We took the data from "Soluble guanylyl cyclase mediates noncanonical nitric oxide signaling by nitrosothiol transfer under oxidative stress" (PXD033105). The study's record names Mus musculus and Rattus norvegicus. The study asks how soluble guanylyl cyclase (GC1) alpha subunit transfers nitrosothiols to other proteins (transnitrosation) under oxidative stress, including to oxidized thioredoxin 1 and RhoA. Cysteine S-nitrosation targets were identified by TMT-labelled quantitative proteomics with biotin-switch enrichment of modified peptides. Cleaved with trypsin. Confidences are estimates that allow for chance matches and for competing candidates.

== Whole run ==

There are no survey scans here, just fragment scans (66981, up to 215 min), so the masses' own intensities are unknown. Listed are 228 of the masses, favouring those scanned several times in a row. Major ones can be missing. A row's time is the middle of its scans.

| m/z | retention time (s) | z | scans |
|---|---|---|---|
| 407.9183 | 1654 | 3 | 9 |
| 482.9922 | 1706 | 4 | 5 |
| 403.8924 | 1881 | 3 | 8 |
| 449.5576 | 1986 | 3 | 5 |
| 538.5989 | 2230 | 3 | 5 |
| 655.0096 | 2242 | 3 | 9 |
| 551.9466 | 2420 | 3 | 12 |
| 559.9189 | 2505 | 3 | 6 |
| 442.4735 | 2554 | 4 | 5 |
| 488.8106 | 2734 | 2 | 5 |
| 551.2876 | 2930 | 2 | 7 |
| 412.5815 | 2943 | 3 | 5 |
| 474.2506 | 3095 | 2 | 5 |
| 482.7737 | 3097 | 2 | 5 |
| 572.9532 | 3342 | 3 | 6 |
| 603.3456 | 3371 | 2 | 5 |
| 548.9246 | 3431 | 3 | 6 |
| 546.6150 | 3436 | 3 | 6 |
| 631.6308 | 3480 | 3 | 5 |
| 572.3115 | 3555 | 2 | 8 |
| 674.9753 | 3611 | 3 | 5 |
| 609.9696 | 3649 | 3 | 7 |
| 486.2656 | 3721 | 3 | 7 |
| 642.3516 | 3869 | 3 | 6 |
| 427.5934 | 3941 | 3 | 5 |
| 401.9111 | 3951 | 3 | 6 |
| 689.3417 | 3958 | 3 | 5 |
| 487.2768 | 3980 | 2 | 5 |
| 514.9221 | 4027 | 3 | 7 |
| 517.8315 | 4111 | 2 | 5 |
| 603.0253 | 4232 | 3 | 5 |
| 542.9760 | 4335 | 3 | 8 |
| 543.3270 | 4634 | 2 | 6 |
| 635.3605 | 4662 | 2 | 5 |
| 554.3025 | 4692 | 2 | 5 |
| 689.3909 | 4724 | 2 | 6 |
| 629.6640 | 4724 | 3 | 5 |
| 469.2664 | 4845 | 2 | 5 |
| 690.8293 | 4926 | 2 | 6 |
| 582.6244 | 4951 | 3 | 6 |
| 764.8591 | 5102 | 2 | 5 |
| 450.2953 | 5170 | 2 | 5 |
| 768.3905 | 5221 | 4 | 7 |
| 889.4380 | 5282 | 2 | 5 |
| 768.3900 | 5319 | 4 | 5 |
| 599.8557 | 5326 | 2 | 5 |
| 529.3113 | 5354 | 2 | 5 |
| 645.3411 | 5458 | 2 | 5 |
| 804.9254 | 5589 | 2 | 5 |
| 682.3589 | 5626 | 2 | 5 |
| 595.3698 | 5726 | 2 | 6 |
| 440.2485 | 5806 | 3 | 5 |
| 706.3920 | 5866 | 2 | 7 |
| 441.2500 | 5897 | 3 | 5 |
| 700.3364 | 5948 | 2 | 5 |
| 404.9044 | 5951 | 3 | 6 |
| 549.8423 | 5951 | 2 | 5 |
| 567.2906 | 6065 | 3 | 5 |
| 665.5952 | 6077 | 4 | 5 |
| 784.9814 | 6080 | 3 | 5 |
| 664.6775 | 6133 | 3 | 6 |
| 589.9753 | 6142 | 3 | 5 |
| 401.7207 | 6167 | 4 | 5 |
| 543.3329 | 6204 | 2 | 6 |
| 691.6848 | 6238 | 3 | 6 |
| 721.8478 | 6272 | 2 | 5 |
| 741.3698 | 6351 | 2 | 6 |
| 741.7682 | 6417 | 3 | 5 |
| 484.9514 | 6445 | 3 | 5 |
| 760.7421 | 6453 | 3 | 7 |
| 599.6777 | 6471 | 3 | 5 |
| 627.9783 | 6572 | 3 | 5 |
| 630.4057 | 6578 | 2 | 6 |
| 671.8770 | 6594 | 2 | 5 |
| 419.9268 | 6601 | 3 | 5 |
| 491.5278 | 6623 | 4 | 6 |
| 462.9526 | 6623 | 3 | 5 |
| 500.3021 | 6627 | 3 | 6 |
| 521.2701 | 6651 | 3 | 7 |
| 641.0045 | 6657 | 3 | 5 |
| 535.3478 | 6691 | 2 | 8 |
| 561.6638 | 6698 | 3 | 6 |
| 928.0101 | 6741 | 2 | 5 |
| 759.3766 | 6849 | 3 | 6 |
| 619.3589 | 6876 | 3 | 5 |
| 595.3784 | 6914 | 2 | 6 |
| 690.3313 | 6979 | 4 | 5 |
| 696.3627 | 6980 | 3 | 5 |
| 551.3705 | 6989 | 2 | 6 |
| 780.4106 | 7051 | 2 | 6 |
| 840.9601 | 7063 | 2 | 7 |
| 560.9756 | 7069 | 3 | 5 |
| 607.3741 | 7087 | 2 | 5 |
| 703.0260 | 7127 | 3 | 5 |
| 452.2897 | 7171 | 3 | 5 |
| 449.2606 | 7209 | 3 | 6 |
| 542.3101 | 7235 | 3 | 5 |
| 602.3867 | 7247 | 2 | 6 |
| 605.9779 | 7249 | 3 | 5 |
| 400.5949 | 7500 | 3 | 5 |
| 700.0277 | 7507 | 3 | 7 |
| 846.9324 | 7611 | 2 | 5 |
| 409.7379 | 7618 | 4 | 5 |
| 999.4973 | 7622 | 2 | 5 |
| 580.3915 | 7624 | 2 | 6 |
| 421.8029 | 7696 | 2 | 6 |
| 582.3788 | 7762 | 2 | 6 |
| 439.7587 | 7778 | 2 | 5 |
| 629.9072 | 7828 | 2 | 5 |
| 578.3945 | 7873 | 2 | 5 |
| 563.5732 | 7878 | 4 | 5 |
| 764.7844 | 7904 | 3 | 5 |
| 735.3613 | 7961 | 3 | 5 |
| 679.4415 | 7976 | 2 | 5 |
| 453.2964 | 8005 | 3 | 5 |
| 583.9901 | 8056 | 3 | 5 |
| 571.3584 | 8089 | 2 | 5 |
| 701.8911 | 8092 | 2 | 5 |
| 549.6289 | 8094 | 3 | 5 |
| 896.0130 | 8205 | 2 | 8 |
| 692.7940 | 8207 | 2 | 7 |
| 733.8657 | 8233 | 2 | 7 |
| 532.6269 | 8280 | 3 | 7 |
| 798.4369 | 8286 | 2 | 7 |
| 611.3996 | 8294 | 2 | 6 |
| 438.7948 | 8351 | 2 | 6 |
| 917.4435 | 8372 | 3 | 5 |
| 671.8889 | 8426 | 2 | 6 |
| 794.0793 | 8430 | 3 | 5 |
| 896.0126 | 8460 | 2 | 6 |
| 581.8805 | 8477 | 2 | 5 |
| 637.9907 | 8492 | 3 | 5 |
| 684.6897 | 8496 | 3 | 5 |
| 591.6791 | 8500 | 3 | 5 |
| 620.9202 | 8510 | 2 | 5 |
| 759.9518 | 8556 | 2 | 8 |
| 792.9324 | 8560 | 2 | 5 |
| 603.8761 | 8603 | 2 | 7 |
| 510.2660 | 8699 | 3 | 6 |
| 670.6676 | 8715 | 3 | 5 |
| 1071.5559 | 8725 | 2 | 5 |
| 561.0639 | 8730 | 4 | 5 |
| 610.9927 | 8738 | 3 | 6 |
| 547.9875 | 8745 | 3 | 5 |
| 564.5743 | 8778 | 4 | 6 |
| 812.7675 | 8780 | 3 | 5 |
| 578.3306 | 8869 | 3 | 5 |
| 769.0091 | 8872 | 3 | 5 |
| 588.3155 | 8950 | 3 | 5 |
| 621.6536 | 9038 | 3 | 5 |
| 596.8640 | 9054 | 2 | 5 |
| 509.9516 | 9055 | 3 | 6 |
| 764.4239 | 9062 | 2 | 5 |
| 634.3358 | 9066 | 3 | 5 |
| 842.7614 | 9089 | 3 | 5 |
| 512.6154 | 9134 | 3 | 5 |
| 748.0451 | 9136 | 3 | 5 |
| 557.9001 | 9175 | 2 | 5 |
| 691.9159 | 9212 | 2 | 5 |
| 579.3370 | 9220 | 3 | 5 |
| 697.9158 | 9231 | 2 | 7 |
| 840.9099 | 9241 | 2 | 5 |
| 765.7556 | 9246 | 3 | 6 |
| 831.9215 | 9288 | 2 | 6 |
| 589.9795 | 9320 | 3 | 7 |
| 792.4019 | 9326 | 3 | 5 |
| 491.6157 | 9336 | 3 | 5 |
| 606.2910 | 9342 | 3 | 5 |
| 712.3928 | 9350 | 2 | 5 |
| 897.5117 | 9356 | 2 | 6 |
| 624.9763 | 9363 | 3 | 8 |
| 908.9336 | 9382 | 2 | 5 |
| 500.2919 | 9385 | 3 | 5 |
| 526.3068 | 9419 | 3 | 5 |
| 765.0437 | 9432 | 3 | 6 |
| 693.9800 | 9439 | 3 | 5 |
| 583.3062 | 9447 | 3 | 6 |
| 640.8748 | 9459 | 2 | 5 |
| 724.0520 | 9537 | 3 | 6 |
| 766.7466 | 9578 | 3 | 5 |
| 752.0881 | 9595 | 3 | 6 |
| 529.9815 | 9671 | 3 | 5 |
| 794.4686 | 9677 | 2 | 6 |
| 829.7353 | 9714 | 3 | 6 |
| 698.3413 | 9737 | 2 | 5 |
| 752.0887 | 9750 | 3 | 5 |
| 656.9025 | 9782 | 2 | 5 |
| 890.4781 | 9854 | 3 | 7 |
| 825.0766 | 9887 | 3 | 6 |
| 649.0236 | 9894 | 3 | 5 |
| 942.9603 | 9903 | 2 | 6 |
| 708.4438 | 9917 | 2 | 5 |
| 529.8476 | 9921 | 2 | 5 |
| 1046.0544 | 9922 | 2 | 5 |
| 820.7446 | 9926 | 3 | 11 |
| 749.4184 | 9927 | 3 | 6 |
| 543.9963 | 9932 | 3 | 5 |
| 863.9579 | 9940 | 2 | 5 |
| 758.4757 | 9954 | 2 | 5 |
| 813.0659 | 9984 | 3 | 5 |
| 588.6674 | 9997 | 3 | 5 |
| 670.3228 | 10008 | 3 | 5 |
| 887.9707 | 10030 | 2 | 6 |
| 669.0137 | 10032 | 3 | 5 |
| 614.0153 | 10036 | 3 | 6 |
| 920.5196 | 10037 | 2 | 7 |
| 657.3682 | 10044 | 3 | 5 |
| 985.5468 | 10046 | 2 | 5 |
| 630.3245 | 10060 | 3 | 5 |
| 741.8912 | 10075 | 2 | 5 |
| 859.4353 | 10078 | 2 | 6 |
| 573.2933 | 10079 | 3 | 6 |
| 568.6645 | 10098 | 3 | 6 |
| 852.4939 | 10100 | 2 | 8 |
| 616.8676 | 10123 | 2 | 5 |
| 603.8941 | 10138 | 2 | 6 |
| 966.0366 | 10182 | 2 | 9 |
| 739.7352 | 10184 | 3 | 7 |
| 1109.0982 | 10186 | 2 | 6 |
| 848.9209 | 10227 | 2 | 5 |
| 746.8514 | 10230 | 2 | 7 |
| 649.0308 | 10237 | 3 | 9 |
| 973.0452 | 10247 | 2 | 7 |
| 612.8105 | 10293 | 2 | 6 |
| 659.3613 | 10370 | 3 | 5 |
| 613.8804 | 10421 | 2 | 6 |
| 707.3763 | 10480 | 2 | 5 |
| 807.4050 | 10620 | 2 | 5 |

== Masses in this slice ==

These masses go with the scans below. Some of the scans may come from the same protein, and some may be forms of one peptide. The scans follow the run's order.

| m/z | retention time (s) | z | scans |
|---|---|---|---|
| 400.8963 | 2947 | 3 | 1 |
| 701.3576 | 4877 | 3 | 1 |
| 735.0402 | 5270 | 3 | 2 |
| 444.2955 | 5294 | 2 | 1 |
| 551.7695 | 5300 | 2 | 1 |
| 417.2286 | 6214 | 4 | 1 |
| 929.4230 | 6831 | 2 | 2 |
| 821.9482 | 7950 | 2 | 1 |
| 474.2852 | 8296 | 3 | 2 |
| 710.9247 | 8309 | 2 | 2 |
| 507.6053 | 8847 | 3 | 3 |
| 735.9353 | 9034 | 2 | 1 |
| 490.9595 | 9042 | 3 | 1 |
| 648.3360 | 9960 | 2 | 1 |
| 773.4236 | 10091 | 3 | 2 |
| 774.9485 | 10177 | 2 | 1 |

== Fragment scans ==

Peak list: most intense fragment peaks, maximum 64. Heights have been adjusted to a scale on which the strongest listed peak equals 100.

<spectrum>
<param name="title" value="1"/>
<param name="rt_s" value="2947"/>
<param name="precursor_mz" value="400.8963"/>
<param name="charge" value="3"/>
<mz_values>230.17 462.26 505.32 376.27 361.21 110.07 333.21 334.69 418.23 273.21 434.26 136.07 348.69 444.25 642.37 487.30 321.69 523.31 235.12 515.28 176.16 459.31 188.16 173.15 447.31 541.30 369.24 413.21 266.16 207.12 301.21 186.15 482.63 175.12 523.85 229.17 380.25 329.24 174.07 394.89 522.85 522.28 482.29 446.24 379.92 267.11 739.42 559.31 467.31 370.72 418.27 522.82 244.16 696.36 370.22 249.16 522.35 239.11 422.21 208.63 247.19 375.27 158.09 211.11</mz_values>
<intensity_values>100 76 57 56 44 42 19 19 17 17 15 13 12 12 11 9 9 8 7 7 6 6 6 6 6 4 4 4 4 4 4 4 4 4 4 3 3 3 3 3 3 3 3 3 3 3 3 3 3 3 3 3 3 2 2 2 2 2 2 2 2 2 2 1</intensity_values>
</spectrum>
Peak annotations: no assignments
Proposed peptide: no reliable match

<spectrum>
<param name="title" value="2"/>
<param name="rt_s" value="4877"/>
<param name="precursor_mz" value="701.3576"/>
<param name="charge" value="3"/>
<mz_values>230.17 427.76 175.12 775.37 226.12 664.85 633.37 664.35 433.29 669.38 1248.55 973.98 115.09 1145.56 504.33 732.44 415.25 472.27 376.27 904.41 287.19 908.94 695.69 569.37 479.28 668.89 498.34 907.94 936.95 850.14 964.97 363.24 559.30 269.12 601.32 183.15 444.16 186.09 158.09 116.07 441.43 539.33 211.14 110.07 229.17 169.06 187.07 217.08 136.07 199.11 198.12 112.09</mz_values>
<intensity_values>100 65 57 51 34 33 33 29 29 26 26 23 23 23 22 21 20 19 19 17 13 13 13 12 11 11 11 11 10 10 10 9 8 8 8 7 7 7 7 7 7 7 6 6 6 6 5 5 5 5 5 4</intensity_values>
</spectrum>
Peak annotations:
| m/z | ion |
|---|---|
| 175.12 | y1 |
| 498.34 | y4 |
| 569.37 | y5 |
| 363.24 | y6++ |
| 427.76 | y7++ |
| 664.35 | y12++ |
| 287.19 | b1 |
| 415.25 | b2 |
| 472.27 | b3 |
| 559.30 | b4 |
| 775.37 | b6 |
| 904.41 | b7 |
| 1248.55 | b11 |
| 907.94 | b16++ |
| 158.09 | y1-NH3 |
| 695.69 | parent-NH3+++ |
| 112.09 | imm(R-NH3) |
| 230.17 | cleaved tag |
| 664.85 | y12++ 13C |
Proposed peptide: (tmt)-GQGSTDEGTADERAPLIR
Confidence: 0.99

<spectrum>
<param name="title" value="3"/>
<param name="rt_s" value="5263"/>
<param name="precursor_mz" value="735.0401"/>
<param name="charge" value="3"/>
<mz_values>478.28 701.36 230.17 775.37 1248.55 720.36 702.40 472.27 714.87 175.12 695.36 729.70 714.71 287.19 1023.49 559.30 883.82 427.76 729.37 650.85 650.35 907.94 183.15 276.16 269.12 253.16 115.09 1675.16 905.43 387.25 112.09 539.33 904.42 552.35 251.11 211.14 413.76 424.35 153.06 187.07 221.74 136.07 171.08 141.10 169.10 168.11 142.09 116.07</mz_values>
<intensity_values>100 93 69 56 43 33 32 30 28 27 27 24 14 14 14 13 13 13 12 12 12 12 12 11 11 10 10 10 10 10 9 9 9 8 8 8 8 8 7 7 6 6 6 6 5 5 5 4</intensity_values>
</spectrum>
Relative to scan 2, this peptide measures about 101.05 Da heavier. Recurring here: that scan's b1, b3, b4, b6, b7, b11 and b16++. Moved by the same mass, divided by the ion's charge: scan 2's y1 to 276.16 (y2 here), y6++ to 413.76 (y7++ here), y7++ to 478.28 (y8++ here), y12++ to 714.87 (y13++ here).
Peak annotations:
| m/z | ion |
|---|---|
| 276.16 | y2 |
| 413.76 | y7++ |
| 478.28 | y8++ |
| 650.35 | y12++ |
| 714.87 | y13++ |
| 287.19 | b1 |
| 472.27 | b3 |
| 559.30 | b4 |
| 775.37 | b6 |
| 904.42 | b7 |
| 1248.55 | b11 |
| 907.94 | b16++ |
| 387.25 | a2 |
| 729.37 | parent-NH3+++ |
| 112.09 | imm(R-NH3) |
| 230.17 | cleaved tag |
| 650.85 | y12++ 13C |
| 729.70 | parent-NH3+++ 13C |
Proposed peptide: (tmt)-GQGSTDEGTADERAPLIRT
Confidence: 0.99

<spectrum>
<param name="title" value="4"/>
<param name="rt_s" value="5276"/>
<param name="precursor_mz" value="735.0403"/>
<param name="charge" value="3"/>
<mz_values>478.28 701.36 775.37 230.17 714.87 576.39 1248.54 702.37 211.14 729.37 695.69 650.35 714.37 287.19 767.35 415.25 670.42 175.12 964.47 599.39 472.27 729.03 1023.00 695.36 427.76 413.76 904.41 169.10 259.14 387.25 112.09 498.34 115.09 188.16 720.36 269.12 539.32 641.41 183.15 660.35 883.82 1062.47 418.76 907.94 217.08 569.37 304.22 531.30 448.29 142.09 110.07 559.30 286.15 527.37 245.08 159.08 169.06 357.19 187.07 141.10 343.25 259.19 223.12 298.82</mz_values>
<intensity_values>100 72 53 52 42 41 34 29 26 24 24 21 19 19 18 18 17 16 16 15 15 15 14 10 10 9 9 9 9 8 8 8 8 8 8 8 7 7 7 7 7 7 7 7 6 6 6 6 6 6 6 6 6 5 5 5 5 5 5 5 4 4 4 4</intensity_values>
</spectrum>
The same precursor as scan 3 and at about the same time. Recurring here: that scan's b6, b7, b11, b16++, y7++, y8++, y12++ and y13++.
Peak annotations:
| m/z | ion |
|---|---|
| 599.39 | y5 |
| 670.42 | y6 |
| 413.76 | y7++ |
| 478.28 | y8++ |
| 650.35 | y12++ |
| 714.87 | y13++ |
| 287.19 | b1 |
| 415.25 | b2 |
| 472.27 | b3 |
| 559.30 | b4 |
| 660.35 | b5 |
| 775.37 | b6 |
| 904.41 | b7 |
| 1248.54 | b11 |
| 767.35 | b13++ |
| 907.94 | b16++ |
| 964.47 | b17++ |
| 259.14 | y2-NH3 |
| 259.19 | a1 |
| 387.25 | a2 |
| 531.30 | a4 |
| 729.03 | parent-H2O+++ |
| 729.37 | parent-NH3+++ |
| 141.10 | internal-AP-CO |
| 159.08 | internal-GT |
| 169.06 | internal-EG-H2O |
| 169.10 | internal-AP |
| 183.15 | internal-PL-CO |
| 187.07 | internal-EG |
| 211.14 | internal-PL |
| 217.08 | internal-TD |
| 245.08 | internal-DE |
| 286.15 | internal-ER |
| 357.19 | internal-ERA |
| 112.09 | imm(R-NH3) |
| 230.17 | cleaved tag |
Proposed peptide: (tmt)-GQGSTDEGTADERAPLIRT
Confidence: 0.99

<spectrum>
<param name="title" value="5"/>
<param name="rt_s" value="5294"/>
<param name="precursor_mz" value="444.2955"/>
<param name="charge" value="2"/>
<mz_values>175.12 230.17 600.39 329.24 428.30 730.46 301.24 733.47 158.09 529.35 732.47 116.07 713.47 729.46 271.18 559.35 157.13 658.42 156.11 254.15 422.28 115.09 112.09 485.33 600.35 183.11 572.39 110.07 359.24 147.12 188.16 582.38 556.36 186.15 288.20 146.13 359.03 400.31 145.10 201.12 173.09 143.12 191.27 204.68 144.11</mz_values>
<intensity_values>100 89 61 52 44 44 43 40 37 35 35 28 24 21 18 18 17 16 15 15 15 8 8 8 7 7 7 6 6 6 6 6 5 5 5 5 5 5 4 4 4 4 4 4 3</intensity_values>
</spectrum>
Peak annotations: no assignments
Proposed peptide: no confident match

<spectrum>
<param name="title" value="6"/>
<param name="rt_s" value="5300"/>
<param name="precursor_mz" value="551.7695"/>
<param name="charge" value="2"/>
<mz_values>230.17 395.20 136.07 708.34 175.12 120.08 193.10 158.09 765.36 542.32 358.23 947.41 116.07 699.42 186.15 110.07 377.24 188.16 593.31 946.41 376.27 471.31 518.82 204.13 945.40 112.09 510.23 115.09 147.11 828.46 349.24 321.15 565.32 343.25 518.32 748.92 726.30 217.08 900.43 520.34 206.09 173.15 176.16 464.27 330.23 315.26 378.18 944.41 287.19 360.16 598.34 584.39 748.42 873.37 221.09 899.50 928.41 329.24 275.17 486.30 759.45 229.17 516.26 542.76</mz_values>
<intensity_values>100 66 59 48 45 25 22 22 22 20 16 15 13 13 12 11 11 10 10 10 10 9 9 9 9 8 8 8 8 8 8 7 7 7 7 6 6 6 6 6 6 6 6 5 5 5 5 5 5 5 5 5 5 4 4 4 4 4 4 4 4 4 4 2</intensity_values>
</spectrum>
Peak annotations:
| m/z | ion |
|---|---|
| 175.12 | y1 |
| 395.20 | y3 |
| 510.23 | y4 |
| 726.30 | y6 |
| 377.24 | b1 |
| 464.27 | b2 |
| 593.31 | b3 |
| 708.34 | b4 |
| 765.36 | b5 |
| 928.41 | b6 |
| 158.09 | y1-NH3 |
| 321.15 | y2-NH3 |
| 378.18 | y3-NH3 |
| 349.24 | a1 |
| 565.32 | a3 |
| 900.43 | a6 |
| 542.76 | parent-H2O++ |
| 193.10 | internal-GY-CO |
| 217.08 | internal-SE |
| 221.09 | internal-GY |
| 112.09 | imm(R-NH3) |
| 120.08 | imm(F) |
| 136.07 | imm(Y) |
| 230.17 | cleaved tag |
Proposed peptide: (tmt)-FSEDGYR
Confidence: 0.99

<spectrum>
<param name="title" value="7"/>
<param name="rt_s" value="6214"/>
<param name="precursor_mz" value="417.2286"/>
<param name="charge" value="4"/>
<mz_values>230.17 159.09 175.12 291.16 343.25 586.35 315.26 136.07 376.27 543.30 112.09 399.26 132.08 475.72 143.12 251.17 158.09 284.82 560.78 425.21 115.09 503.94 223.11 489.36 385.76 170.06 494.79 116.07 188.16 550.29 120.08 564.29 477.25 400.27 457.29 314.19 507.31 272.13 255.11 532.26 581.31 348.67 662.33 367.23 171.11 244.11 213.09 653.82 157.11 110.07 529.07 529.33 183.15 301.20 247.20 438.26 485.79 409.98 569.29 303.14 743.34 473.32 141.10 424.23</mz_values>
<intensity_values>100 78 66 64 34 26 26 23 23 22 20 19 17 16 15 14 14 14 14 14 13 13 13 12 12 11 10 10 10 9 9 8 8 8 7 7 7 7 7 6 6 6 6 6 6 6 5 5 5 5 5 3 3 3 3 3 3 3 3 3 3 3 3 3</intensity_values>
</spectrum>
Peak annotations:
| m/z | ion |
|---|---|
| 175.12 | y1 |
| 581.31 | y4 |
| 291.16 | y4++ |
| 348.67 | y5++ |
| 284.82 | y6+++ |
| 569.29 | y9++ |
| 662.33 | y10++ |
| 343.25 | b1 |
| 529.33 | b2 |
| 586.35 | b3 |
| 485.79 | b6++ |
| 543.30 | b7++ |
| 157.11 | y1-H2O |
| 158.09 | y1-NH3 |
| 314.19 | y2-NH3 |
| 477.25 | y3-NH3 |
| 564.29 | y4-NH3 |
| 475.72 | y7-NH3++ |
| 532.26 | y8-NH3++ |
| 560.78 | y9-NH3++ |
| 653.82 | y10-NH3++ |
| 315.26 | a1 |
| 143.12 | internal-GI-CO |
| 171.11 | internal-GI |
| 244.11 | internal-WG |
| 272.13 | internal-DR |
| 112.09 | imm(R-NH3) |
| 136.07 | imm(Y) |
| 159.09 | imm(W) |
| 230.17 | cleaved tag |
Proposed peptide: (tmt)-LWGIDRDSYRR
Confidence: 0.99

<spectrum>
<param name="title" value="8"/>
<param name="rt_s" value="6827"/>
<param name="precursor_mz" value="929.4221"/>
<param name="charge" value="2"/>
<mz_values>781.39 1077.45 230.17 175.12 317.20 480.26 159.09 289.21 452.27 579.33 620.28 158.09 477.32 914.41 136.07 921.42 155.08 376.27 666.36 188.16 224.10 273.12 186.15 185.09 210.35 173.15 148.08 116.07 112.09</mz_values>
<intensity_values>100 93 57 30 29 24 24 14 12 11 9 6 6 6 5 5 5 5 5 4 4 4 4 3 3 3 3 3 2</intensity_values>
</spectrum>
Peak annotations:
| m/z | ion |
|---|---|
| 175.12 | y1 |
| 620.28 | y5 |
| 1077.45 | y10 |
| 317.20 | b1 |
| 480.26 | b2 |
| 579.33 | b3 |
| 666.36 | b4 |
| 781.39 | b5 |
| 158.09 | y1-NH3 |
| 273.12 | y2-NH3 |
| 289.21 | a1 |
| 452.27 | a2 |
| 155.08 | internal-PG |
| 112.09 | imm(R-NH3) |
| 136.07 | imm(Y) |
| 159.09 | imm(W) |
| 230.17 | cleaved tag |
Proposed peptide: (tmt)-SYVSDPGSSESGWDR
Confidence: 0.99

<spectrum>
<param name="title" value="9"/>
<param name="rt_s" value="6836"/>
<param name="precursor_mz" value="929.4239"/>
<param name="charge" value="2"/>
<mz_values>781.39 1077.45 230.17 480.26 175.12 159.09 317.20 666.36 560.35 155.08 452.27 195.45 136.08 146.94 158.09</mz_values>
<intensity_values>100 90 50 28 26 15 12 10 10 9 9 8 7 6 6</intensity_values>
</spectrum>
Same precursor as scan 8 and at about the same time. Shared peaks include that scan's b1, b2, b4, b5, y1 and y10.
Peak annotations:
| m/z | ion |
|---|---|
| 175.12 | y1 |
| 1077.45 | y10 |
| 317.20 | b1 |
| 480.26 | b2 |
| 666.36 | b4 |
| 781.39 | b5 |
| 158.09 | y1-NH3 |
| 452.27 | a2 |
| 155.08 | internal-PG |
| 136.08 | imm(Y) |
| 159.09 | imm(W) |
| 230.17 | cleaved tag |
Proposed peptide: (tmt)-SYVSDPGSSESGWDR
Confidence: 0.90

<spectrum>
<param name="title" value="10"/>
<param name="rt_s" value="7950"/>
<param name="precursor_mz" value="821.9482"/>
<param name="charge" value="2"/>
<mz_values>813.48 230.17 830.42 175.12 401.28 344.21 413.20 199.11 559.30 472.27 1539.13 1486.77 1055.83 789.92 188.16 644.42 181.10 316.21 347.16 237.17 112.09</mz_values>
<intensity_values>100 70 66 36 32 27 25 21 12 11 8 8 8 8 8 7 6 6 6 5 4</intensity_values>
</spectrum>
Peak annotations:
| m/z | ion |
|---|---|
| 175.12 | y1 |
| 401.28 | y3 |
| 813.48 | y7 |
| 344.21 | b1 |
| 472.27 | b2 |
| 559.30 | b3 |
| 830.42 | b6 |
| 316.21 | a1 |
| 181.10 | internal-PT-H2O |
| 199.11 | internal-PT |
| 413.20 | internal-DPTV |
| 112.09 | imm(R-NH3) |
| 230.17 | cleaved tag |
Proposed peptide: (tmt)-NQSVGDPTVDLIR
Confidence: 0.99

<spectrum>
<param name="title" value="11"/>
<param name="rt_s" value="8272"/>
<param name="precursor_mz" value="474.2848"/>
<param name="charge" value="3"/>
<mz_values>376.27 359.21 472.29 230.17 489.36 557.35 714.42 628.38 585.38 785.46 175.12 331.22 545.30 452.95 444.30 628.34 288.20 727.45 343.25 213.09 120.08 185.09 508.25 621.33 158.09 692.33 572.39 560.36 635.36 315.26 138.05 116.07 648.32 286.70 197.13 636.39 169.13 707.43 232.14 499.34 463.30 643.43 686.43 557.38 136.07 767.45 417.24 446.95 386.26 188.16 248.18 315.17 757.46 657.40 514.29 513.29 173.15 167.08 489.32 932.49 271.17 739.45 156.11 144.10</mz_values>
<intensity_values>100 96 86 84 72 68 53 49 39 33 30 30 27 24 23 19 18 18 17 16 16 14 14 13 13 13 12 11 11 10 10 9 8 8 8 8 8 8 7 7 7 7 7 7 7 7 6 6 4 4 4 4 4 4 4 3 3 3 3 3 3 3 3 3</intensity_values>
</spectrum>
Peak annotations:
| m/z | ion |
|---|---|
| 376.27 | y1 |
| 489.36 | y2 |
| 636.39 | y3 |
| 707.43 | y4 |
| 359.21 | b1 |
| 472.29 | b2 |
| 585.38 | b3 |
| 714.42 | b4 |
| 785.46 | b5 |
| 932.49 | b6 |
| 572.39 | y3-CH4SO |
| 643.43 | y4-CH4SO |
| 767.45 | b5-H2O |
| 331.22 | a1 |
| 444.30 | a2 |
| 557.38 | a3 |
| 686.43 | a4 |
| 757.46 | a5 |
| 452.95 | parent-CH4SO+++ |
| 230.17 | cleaved tag |
Proposed peptide: (tmt)-EIIEAM(ox)LK(tmt)
Confidence: 0.75
Not ruled out: (tmt)-ELIEAM(ox)LK(tmt) (0.25)
The I/L forms fit the peaks equally well.

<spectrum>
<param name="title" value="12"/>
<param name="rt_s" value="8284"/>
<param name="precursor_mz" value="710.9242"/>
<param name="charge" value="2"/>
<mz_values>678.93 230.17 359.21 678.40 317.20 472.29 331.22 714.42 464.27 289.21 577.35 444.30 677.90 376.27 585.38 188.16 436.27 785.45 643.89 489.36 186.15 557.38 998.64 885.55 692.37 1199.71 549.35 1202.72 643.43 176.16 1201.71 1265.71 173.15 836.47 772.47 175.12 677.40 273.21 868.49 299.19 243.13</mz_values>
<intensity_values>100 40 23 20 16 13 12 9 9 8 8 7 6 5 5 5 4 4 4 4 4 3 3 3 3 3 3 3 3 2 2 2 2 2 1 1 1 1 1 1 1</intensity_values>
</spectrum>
Peak annotations:
| m/z | ion |
|---|---|
| 376.27 | y1 |
| 489.36 | y2 |
| 836.47 | y5 |
| 359.21 | b1 |
| 472.29 | b2 |
| 585.38 | b3 |
| 714.42 | b4 |
| 785.45 | b5 |
| 643.43 | y4-CH4SO |
| 772.47 | y5-CH4SO |
| 885.55 | y6-CH4SO |
| 998.64 | y7-CH4SO |
| 868.49 | b6-CH4SO |
| 331.22 | a1 |
| 444.30 | a2 |
| 557.38 | a3 |
| 678.93 | parent-CH4SO++ |
| 230.17 | cleaved tag |
Proposed peptide: (tmt)-EIIEAM(ox)LK(tmt)
Confidence: 0.75
Not ruled out: (tmt)-ELIEAM(ox)LK(tmt) (0.25)
The I/L forms fit the peaks equally well.

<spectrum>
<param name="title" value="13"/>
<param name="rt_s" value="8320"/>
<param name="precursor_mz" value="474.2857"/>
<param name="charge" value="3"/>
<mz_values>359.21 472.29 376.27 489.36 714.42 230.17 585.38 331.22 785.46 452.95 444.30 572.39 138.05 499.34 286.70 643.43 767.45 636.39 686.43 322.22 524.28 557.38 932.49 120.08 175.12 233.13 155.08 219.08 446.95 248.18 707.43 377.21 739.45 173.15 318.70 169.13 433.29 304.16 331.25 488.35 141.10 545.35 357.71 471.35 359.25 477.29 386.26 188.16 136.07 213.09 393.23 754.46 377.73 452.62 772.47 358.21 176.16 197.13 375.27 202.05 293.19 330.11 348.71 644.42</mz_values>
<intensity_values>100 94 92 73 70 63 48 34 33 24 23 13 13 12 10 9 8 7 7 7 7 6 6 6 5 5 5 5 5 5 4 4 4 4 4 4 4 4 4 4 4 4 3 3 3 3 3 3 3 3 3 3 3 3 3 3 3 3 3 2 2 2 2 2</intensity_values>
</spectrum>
Peak annotations:
| m/z | ion |
|---|---|
| 376.27 | y1 |
| 489.36 | y2 |
| 636.39 | y3 |
| 318.70 | y3++ |
| 707.43 | y4 |
| 359.21 | b1 |
| 472.29 | b2 |
| 585.38 | b3 |
| 714.42 | b4 |
| 785.46 | b5 |
| 932.49 | b6 |
| 359.25 | y1-NH3 |
| 471.35 | y2-H2O |
| 572.39 | y3-CH4SO |
| 286.70 | y3-CH4SO++ |
| 643.43 | y4-CH4SO |
| 772.47 | y5-CH4SO |
| 767.45 | b5-H2O |
| 331.22 | a1 |
| 444.30 | a2 |
| 557.38 | a3 |
| 686.43 | a4 |
| 452.95 | parent-CH4SO+++ |
| 219.08 | internal-AM(ox) |
| 230.17 | cleaved tag |
Proposed peptide: (tmt)-EIIEAM(ox)LK(tmt)
Confidence: 0.75
Not ruled out: (tmt)-ELIEAM(ox)LK(tmt) (0.25)
The I/L forms fit the peaks equally well.

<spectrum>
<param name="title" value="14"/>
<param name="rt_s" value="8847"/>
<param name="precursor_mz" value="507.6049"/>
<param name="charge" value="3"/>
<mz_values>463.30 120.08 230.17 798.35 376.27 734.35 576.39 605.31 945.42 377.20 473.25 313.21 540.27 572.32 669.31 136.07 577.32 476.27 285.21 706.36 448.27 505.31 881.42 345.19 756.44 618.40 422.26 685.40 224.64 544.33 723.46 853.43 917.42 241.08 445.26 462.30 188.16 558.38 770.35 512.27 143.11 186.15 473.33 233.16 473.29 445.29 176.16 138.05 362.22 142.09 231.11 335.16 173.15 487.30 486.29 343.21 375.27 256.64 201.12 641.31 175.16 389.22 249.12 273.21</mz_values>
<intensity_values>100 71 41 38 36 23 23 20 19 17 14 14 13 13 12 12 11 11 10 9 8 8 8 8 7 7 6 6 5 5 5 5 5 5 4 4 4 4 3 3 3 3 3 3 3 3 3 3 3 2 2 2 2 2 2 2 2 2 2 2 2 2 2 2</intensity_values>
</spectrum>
Peak annotations:
| m/z | ion |
|---|---|
| 376.27 | y1 |
| 463.30 | y2 |
| 576.39 | y3 |
| 723.46 | y4 |
| 377.20 | b1 |
| 540.27 | b2 |
| 669.31 | b3 |
| 798.35 | b4 |
| 945.42 | b5 |
| 445.29 | y2-H2O |
| 558.38 | y3-H2O |
| 476.27 | b2-CH4SO |
| 605.31 | b3-CH4SO |
| 734.35 | b4-CH4SO |
| 881.42 | b5-CH4SO |
| 512.27 | a2 |
| 641.31 | a3 |
| 770.35 | a4 |
| 917.42 | a5 |
| 201.12 | internal-LS |
| 120.08 | imm(F) |
| 136.07 | imm(Y) |
| 230.17 | cleaved tag |
Proposed peptide: (tmt)-M(ox)YEEFLSK(tmt)
Confidence: 0.99

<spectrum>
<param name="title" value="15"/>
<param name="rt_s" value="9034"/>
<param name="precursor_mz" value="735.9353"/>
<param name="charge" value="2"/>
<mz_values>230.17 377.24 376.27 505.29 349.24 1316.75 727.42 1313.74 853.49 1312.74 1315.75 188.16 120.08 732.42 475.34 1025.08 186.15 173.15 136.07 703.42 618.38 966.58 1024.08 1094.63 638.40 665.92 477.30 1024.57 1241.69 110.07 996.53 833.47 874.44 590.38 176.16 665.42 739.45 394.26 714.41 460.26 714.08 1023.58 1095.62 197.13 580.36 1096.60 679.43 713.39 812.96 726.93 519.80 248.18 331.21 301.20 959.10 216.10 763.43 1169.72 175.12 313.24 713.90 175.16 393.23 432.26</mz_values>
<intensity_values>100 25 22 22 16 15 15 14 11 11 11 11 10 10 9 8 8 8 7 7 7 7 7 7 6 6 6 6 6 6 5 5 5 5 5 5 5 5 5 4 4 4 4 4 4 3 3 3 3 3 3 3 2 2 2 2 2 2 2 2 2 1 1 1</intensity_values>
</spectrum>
Peak annotations:
| m/z | ion |
|---|---|
| 376.27 | y1 |
| 475.34 | y2 |
| 638.40 | y3 |
| 739.45 | y4 |
| 853.49 | y5 |
| 966.58 | y6 |
| 1094.63 | y7 |
| 377.24 | b1 |
| 505.29 | b2 |
| 618.38 | b3 |
| 732.42 | b4 |
| 833.47 | b5 |
| 996.53 | b6 |
| 714.41 | b4-H2O |
| 349.24 | a1 |
| 477.30 | a2 |
| 590.38 | a3 |
| 726.93 | parent-H2O++ |
| 727.42 | parent-NH3++ |
| 216.10 | internal-NT |
| 120.08 | imm(F) |
| 136.07 | imm(Y) |
| 230.17 | cleaved tag |
Proposed peptide: (tmt)-FQINTYVK(tmt)
Confidence: 0.99

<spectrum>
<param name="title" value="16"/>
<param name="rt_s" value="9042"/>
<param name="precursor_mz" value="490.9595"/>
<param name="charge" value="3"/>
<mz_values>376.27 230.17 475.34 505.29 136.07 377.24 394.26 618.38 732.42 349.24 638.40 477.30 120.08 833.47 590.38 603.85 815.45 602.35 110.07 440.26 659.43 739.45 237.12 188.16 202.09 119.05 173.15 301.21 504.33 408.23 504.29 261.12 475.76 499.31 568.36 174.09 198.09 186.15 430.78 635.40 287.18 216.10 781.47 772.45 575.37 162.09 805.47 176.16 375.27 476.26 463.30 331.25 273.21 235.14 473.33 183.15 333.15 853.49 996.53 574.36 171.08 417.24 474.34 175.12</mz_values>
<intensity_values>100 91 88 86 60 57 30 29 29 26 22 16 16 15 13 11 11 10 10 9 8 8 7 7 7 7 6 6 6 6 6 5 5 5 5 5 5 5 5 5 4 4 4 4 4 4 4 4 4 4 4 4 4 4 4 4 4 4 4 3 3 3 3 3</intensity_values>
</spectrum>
Same neutral mass as scan 15, at another charge and at about the same time. Shared peaks include scan 15's b4, b5, b6, y1, y2, y3, y4 and y5.
Peak annotations:
| m/z | ion |
|---|---|
| 376.27 | y1 |
| 475.34 | y2 |
| 638.40 | y3 |
| 739.45 | y4 |
| 853.49 | y5 |
| 377.24 | b1 |
| 505.29 | b2 |
| 618.38 | b3 |
| 732.42 | b4 |
| 833.47 | b5 |
| 996.53 | b6 |
| 815.45 | b5-H2O |
| 349.24 | a1 |
| 477.30 | a2 |
| 590.38 | a3 |
| 805.47 | a5 |
| 198.09 | internal-NT-H2O |
| 216.10 | internal-NT |
| 120.08 | imm(F) |
| 136.07 | imm(Y) |
| 230.17 | cleaved tag |
Proposed peptide: (tmt)-FQINTYVK(tmt)
Confidence: 0.99

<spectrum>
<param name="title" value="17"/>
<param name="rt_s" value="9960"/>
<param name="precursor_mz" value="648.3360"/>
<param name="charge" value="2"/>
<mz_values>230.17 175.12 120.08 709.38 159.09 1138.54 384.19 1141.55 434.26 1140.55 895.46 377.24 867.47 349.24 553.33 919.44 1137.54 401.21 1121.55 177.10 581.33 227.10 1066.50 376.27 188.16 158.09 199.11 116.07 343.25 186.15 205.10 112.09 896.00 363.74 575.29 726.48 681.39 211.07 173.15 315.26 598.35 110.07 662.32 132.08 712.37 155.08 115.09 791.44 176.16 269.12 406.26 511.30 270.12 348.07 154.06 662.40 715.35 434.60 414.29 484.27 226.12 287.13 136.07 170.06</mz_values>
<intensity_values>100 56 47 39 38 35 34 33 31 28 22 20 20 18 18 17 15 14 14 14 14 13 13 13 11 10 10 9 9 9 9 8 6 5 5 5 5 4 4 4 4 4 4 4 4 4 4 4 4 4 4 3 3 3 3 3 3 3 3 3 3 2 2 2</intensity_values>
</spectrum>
Peak annotations:
| m/z | ion |
|---|---|
| 175.12 | y1 |
| 401.21 | y3 |
| 715.35 | y5 |
| 919.44 | y7 |
| 377.24 | b1 |
| 434.26 | b2 |
| 581.33 | b3 |
| 709.38 | b4 |
| 895.46 | b5 |
| 1121.55 | b7 |
| 158.09 | y1-NH3 |
| 287.13 | y2-NH3 |
| 384.19 | y3-NH3 |
| 349.24 | a1 |
| 406.26 | a2 |
| 553.33 | a3 |
| 681.39 | a4 |
| 867.47 | a5 |
| 177.10 | internal-GF-CO |
| 199.11 | internal-PE-CO |
| 205.10 | internal-GF |
| 227.10 | internal-PE |
| 112.09 | imm(R-NH3) |
| 120.08 | imm(F) |
| 159.09 | imm(W) |
| 230.17 | cleaved tag |
Proposed peptide: (tmt)-FGFQWPER
Confidence: 0.99

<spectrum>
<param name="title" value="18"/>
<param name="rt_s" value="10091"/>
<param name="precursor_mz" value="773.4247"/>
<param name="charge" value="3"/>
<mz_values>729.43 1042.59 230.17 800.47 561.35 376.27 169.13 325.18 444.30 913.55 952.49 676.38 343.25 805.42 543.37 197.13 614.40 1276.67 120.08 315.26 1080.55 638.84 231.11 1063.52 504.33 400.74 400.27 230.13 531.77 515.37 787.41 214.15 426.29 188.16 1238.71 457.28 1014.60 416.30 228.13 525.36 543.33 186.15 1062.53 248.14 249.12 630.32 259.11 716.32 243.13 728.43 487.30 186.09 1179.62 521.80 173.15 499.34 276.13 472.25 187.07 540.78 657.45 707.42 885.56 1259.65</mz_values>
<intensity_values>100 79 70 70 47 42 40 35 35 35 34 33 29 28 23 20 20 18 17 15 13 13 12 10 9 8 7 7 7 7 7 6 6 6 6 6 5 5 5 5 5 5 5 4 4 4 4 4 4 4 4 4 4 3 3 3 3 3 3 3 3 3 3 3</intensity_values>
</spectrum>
Peak annotations:
| m/z | ion |
|---|---|
| 376.27 | y1 |
| 504.33 | y2 |
| 561.35 | y3 |
| 676.38 | y4 |
| 805.42 | y5 |
| 952.49 | y6 |
| 1080.55 | y7 |
| 540.78 | y7++ |
| 1179.62 | y8 |
| 1276.67 | y9 |
| 638.84 | y9++ |
| 343.25 | b1 |
| 444.30 | b2 |
| 543.37 | b3 |
| 614.40 | b4 |
| 729.43 | b5 |
| 800.47 | b6 |
| 913.55 | b7 |
| 1042.59 | b8 |
| 1238.71 | b10 |
| 487.30 | y2-NH3 |
| 787.41 | y5-H2O |
| 1062.53 | y7-H2O |
| 1063.52 | y7-NH3 |
| 531.77 | y7-H2O++ |
| 630.32 | y9-NH3++ |
| 426.29 | b2-H2O |
| 525.36 | b3-H2O |
| 315.26 | a1 |
| 416.30 | a2 |
| 515.37 | a3 |
| 885.56 | a7 |
| 1014.60 | a8 |
| 169.13 | internal-PV-CO |
| 187.07 | internal-AD |
| 197.13 | internal-PV |
| 228.13 | internal-VQ |
| 243.13 | internal-LE |
| 248.14 | internal-QF-CO |
| 276.13 | internal-QF |
| 325.18 | internal-PVQ |
| 472.25 | internal-PVQF |
| 716.32 | internal-PVQFED |
| 120.08 | imm(F) |
| 230.17 | cleaved tag |
Proposed peptide: (tmt)-LTVADALEPVQFEDGQK(tmt)
Confidence: 0.99

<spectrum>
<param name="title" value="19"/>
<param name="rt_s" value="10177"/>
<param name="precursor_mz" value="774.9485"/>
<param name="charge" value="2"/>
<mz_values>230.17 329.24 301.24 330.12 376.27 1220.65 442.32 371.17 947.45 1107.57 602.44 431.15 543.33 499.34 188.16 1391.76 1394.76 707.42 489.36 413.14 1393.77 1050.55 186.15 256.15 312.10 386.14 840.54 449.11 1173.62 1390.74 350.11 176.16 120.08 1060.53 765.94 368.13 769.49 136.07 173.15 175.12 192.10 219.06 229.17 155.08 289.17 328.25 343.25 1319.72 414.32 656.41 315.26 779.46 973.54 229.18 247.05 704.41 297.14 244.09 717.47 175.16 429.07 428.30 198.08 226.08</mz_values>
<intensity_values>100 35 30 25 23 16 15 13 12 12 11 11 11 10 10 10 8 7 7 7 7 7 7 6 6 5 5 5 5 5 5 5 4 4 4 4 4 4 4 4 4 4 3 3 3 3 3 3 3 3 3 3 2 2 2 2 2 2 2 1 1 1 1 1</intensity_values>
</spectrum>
Peak annotations:
| m/z | ion |
|---|---|
| 376.27 | y1 |
| 489.36 | y2 |
| 602.44 | y3 |
| 717.47 | y4 |
| 1050.55 | y7 |
| 1107.57 | y8 |
| 1220.65 | y9 |
| 329.24 | b1 |
| 442.32 | b2 |
| 499.34 | b3 |
| 947.45 | b7 |
| 1060.53 | b8 |
| 1173.62 | b9 |
| 301.24 | a1 |
| 414.32 | a2 |
| 765.94 | parent-H2O++ |
| 449.11 | internal-PC(mmts)SD |
| 230.17 | cleaved tag |
Proposed peptide: (tmt)-VLGPC(mmts)SDILK(tmt)
Confidence: 0.99
Likely co-fragmented peptide: (tmt)-VVDLLAPYAK(tmt), 2+, precursor 773.98. Ions: b2 428.30, b3 543.33, b4 656.41, y4 707.42, b5 769.49, b6 840.54

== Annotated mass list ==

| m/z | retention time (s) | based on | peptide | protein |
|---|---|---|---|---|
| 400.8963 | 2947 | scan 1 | unlabelled | - |
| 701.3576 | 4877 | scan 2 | (tmt)-GQGSTDEGTADERAPLIR | Scarb2 |
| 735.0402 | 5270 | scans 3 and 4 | (tmt)-GQGSTDEGTADERAPLIRT | Scarb2 |
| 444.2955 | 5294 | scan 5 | unlabelled | - |
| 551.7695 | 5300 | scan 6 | (tmt)-FSEDGYR | Fzd2 |
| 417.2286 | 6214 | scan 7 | (tmt)-LWGIDRDSYRR | Prkar1a (or a close relative) |
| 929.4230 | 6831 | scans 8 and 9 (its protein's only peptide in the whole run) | (tmt)-SYVSDPGSSESGWDR | Timmdc1 (rests on one peptide) |
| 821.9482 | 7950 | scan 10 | (tmt)-NQSVGDPTVDLIR | Scarb2 |
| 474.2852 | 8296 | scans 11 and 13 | (tmt)-EIIEAM(ox)LK(tmt) (I or L uncertain) | Scarb2 |
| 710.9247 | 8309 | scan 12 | (tmt)-EIIEAM(ox)LK(tmt) (I or L uncertain) | Scarb2 |
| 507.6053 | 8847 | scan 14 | (tmt)-M(ox)YEEFLSK(tmt) | Prkar1a (or a close relative) |
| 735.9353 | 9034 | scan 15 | (tmt)-FQINTYVK(tmt) | Scarb2 |
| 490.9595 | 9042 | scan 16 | (tmt)-FQINTYVK(tmt) | Scarb2 |
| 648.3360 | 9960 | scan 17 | (tmt)-FGFQWPER | Fzd2 (or a close relative) |
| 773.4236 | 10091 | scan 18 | (tmt)-LTVADALEPVQFEDGQK(tmt) | Prkar1a |
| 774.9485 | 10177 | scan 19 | (tmt)-VLGPC(mmts)SDILK(tmt) | Prkar1a |

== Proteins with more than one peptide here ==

- Scans 2, 3, 4, 10, 11, 12, 13, 15 and 16: 5 peptides of Lysosome membrane protein 2 (Scarb2, P27615, Rattus norvegicus). These scans cover residues 122-134, 154-161, 383-390 and 460-478 of its 478 residues.
- Scans 6 and 17: 2 peptides of Frizzled-2 (Fzd2, Q08464, Rattus norvegicus). These scans cover residues 133-140 and 315-321 of its 570 residues. 1 of the peptides could also come from a close relative.
- Scans 7, 14, 18 and 19: 4 peptides of cAMP-dependent protein kinase type I-alpha regulatory subunit (Prkar1a, P09456, Rattus norvegicus). These scans cover residues 223-233, 245-252, 265-281 and 358-367 of its 381 residues. 2 of the peptides could also come from a close relative.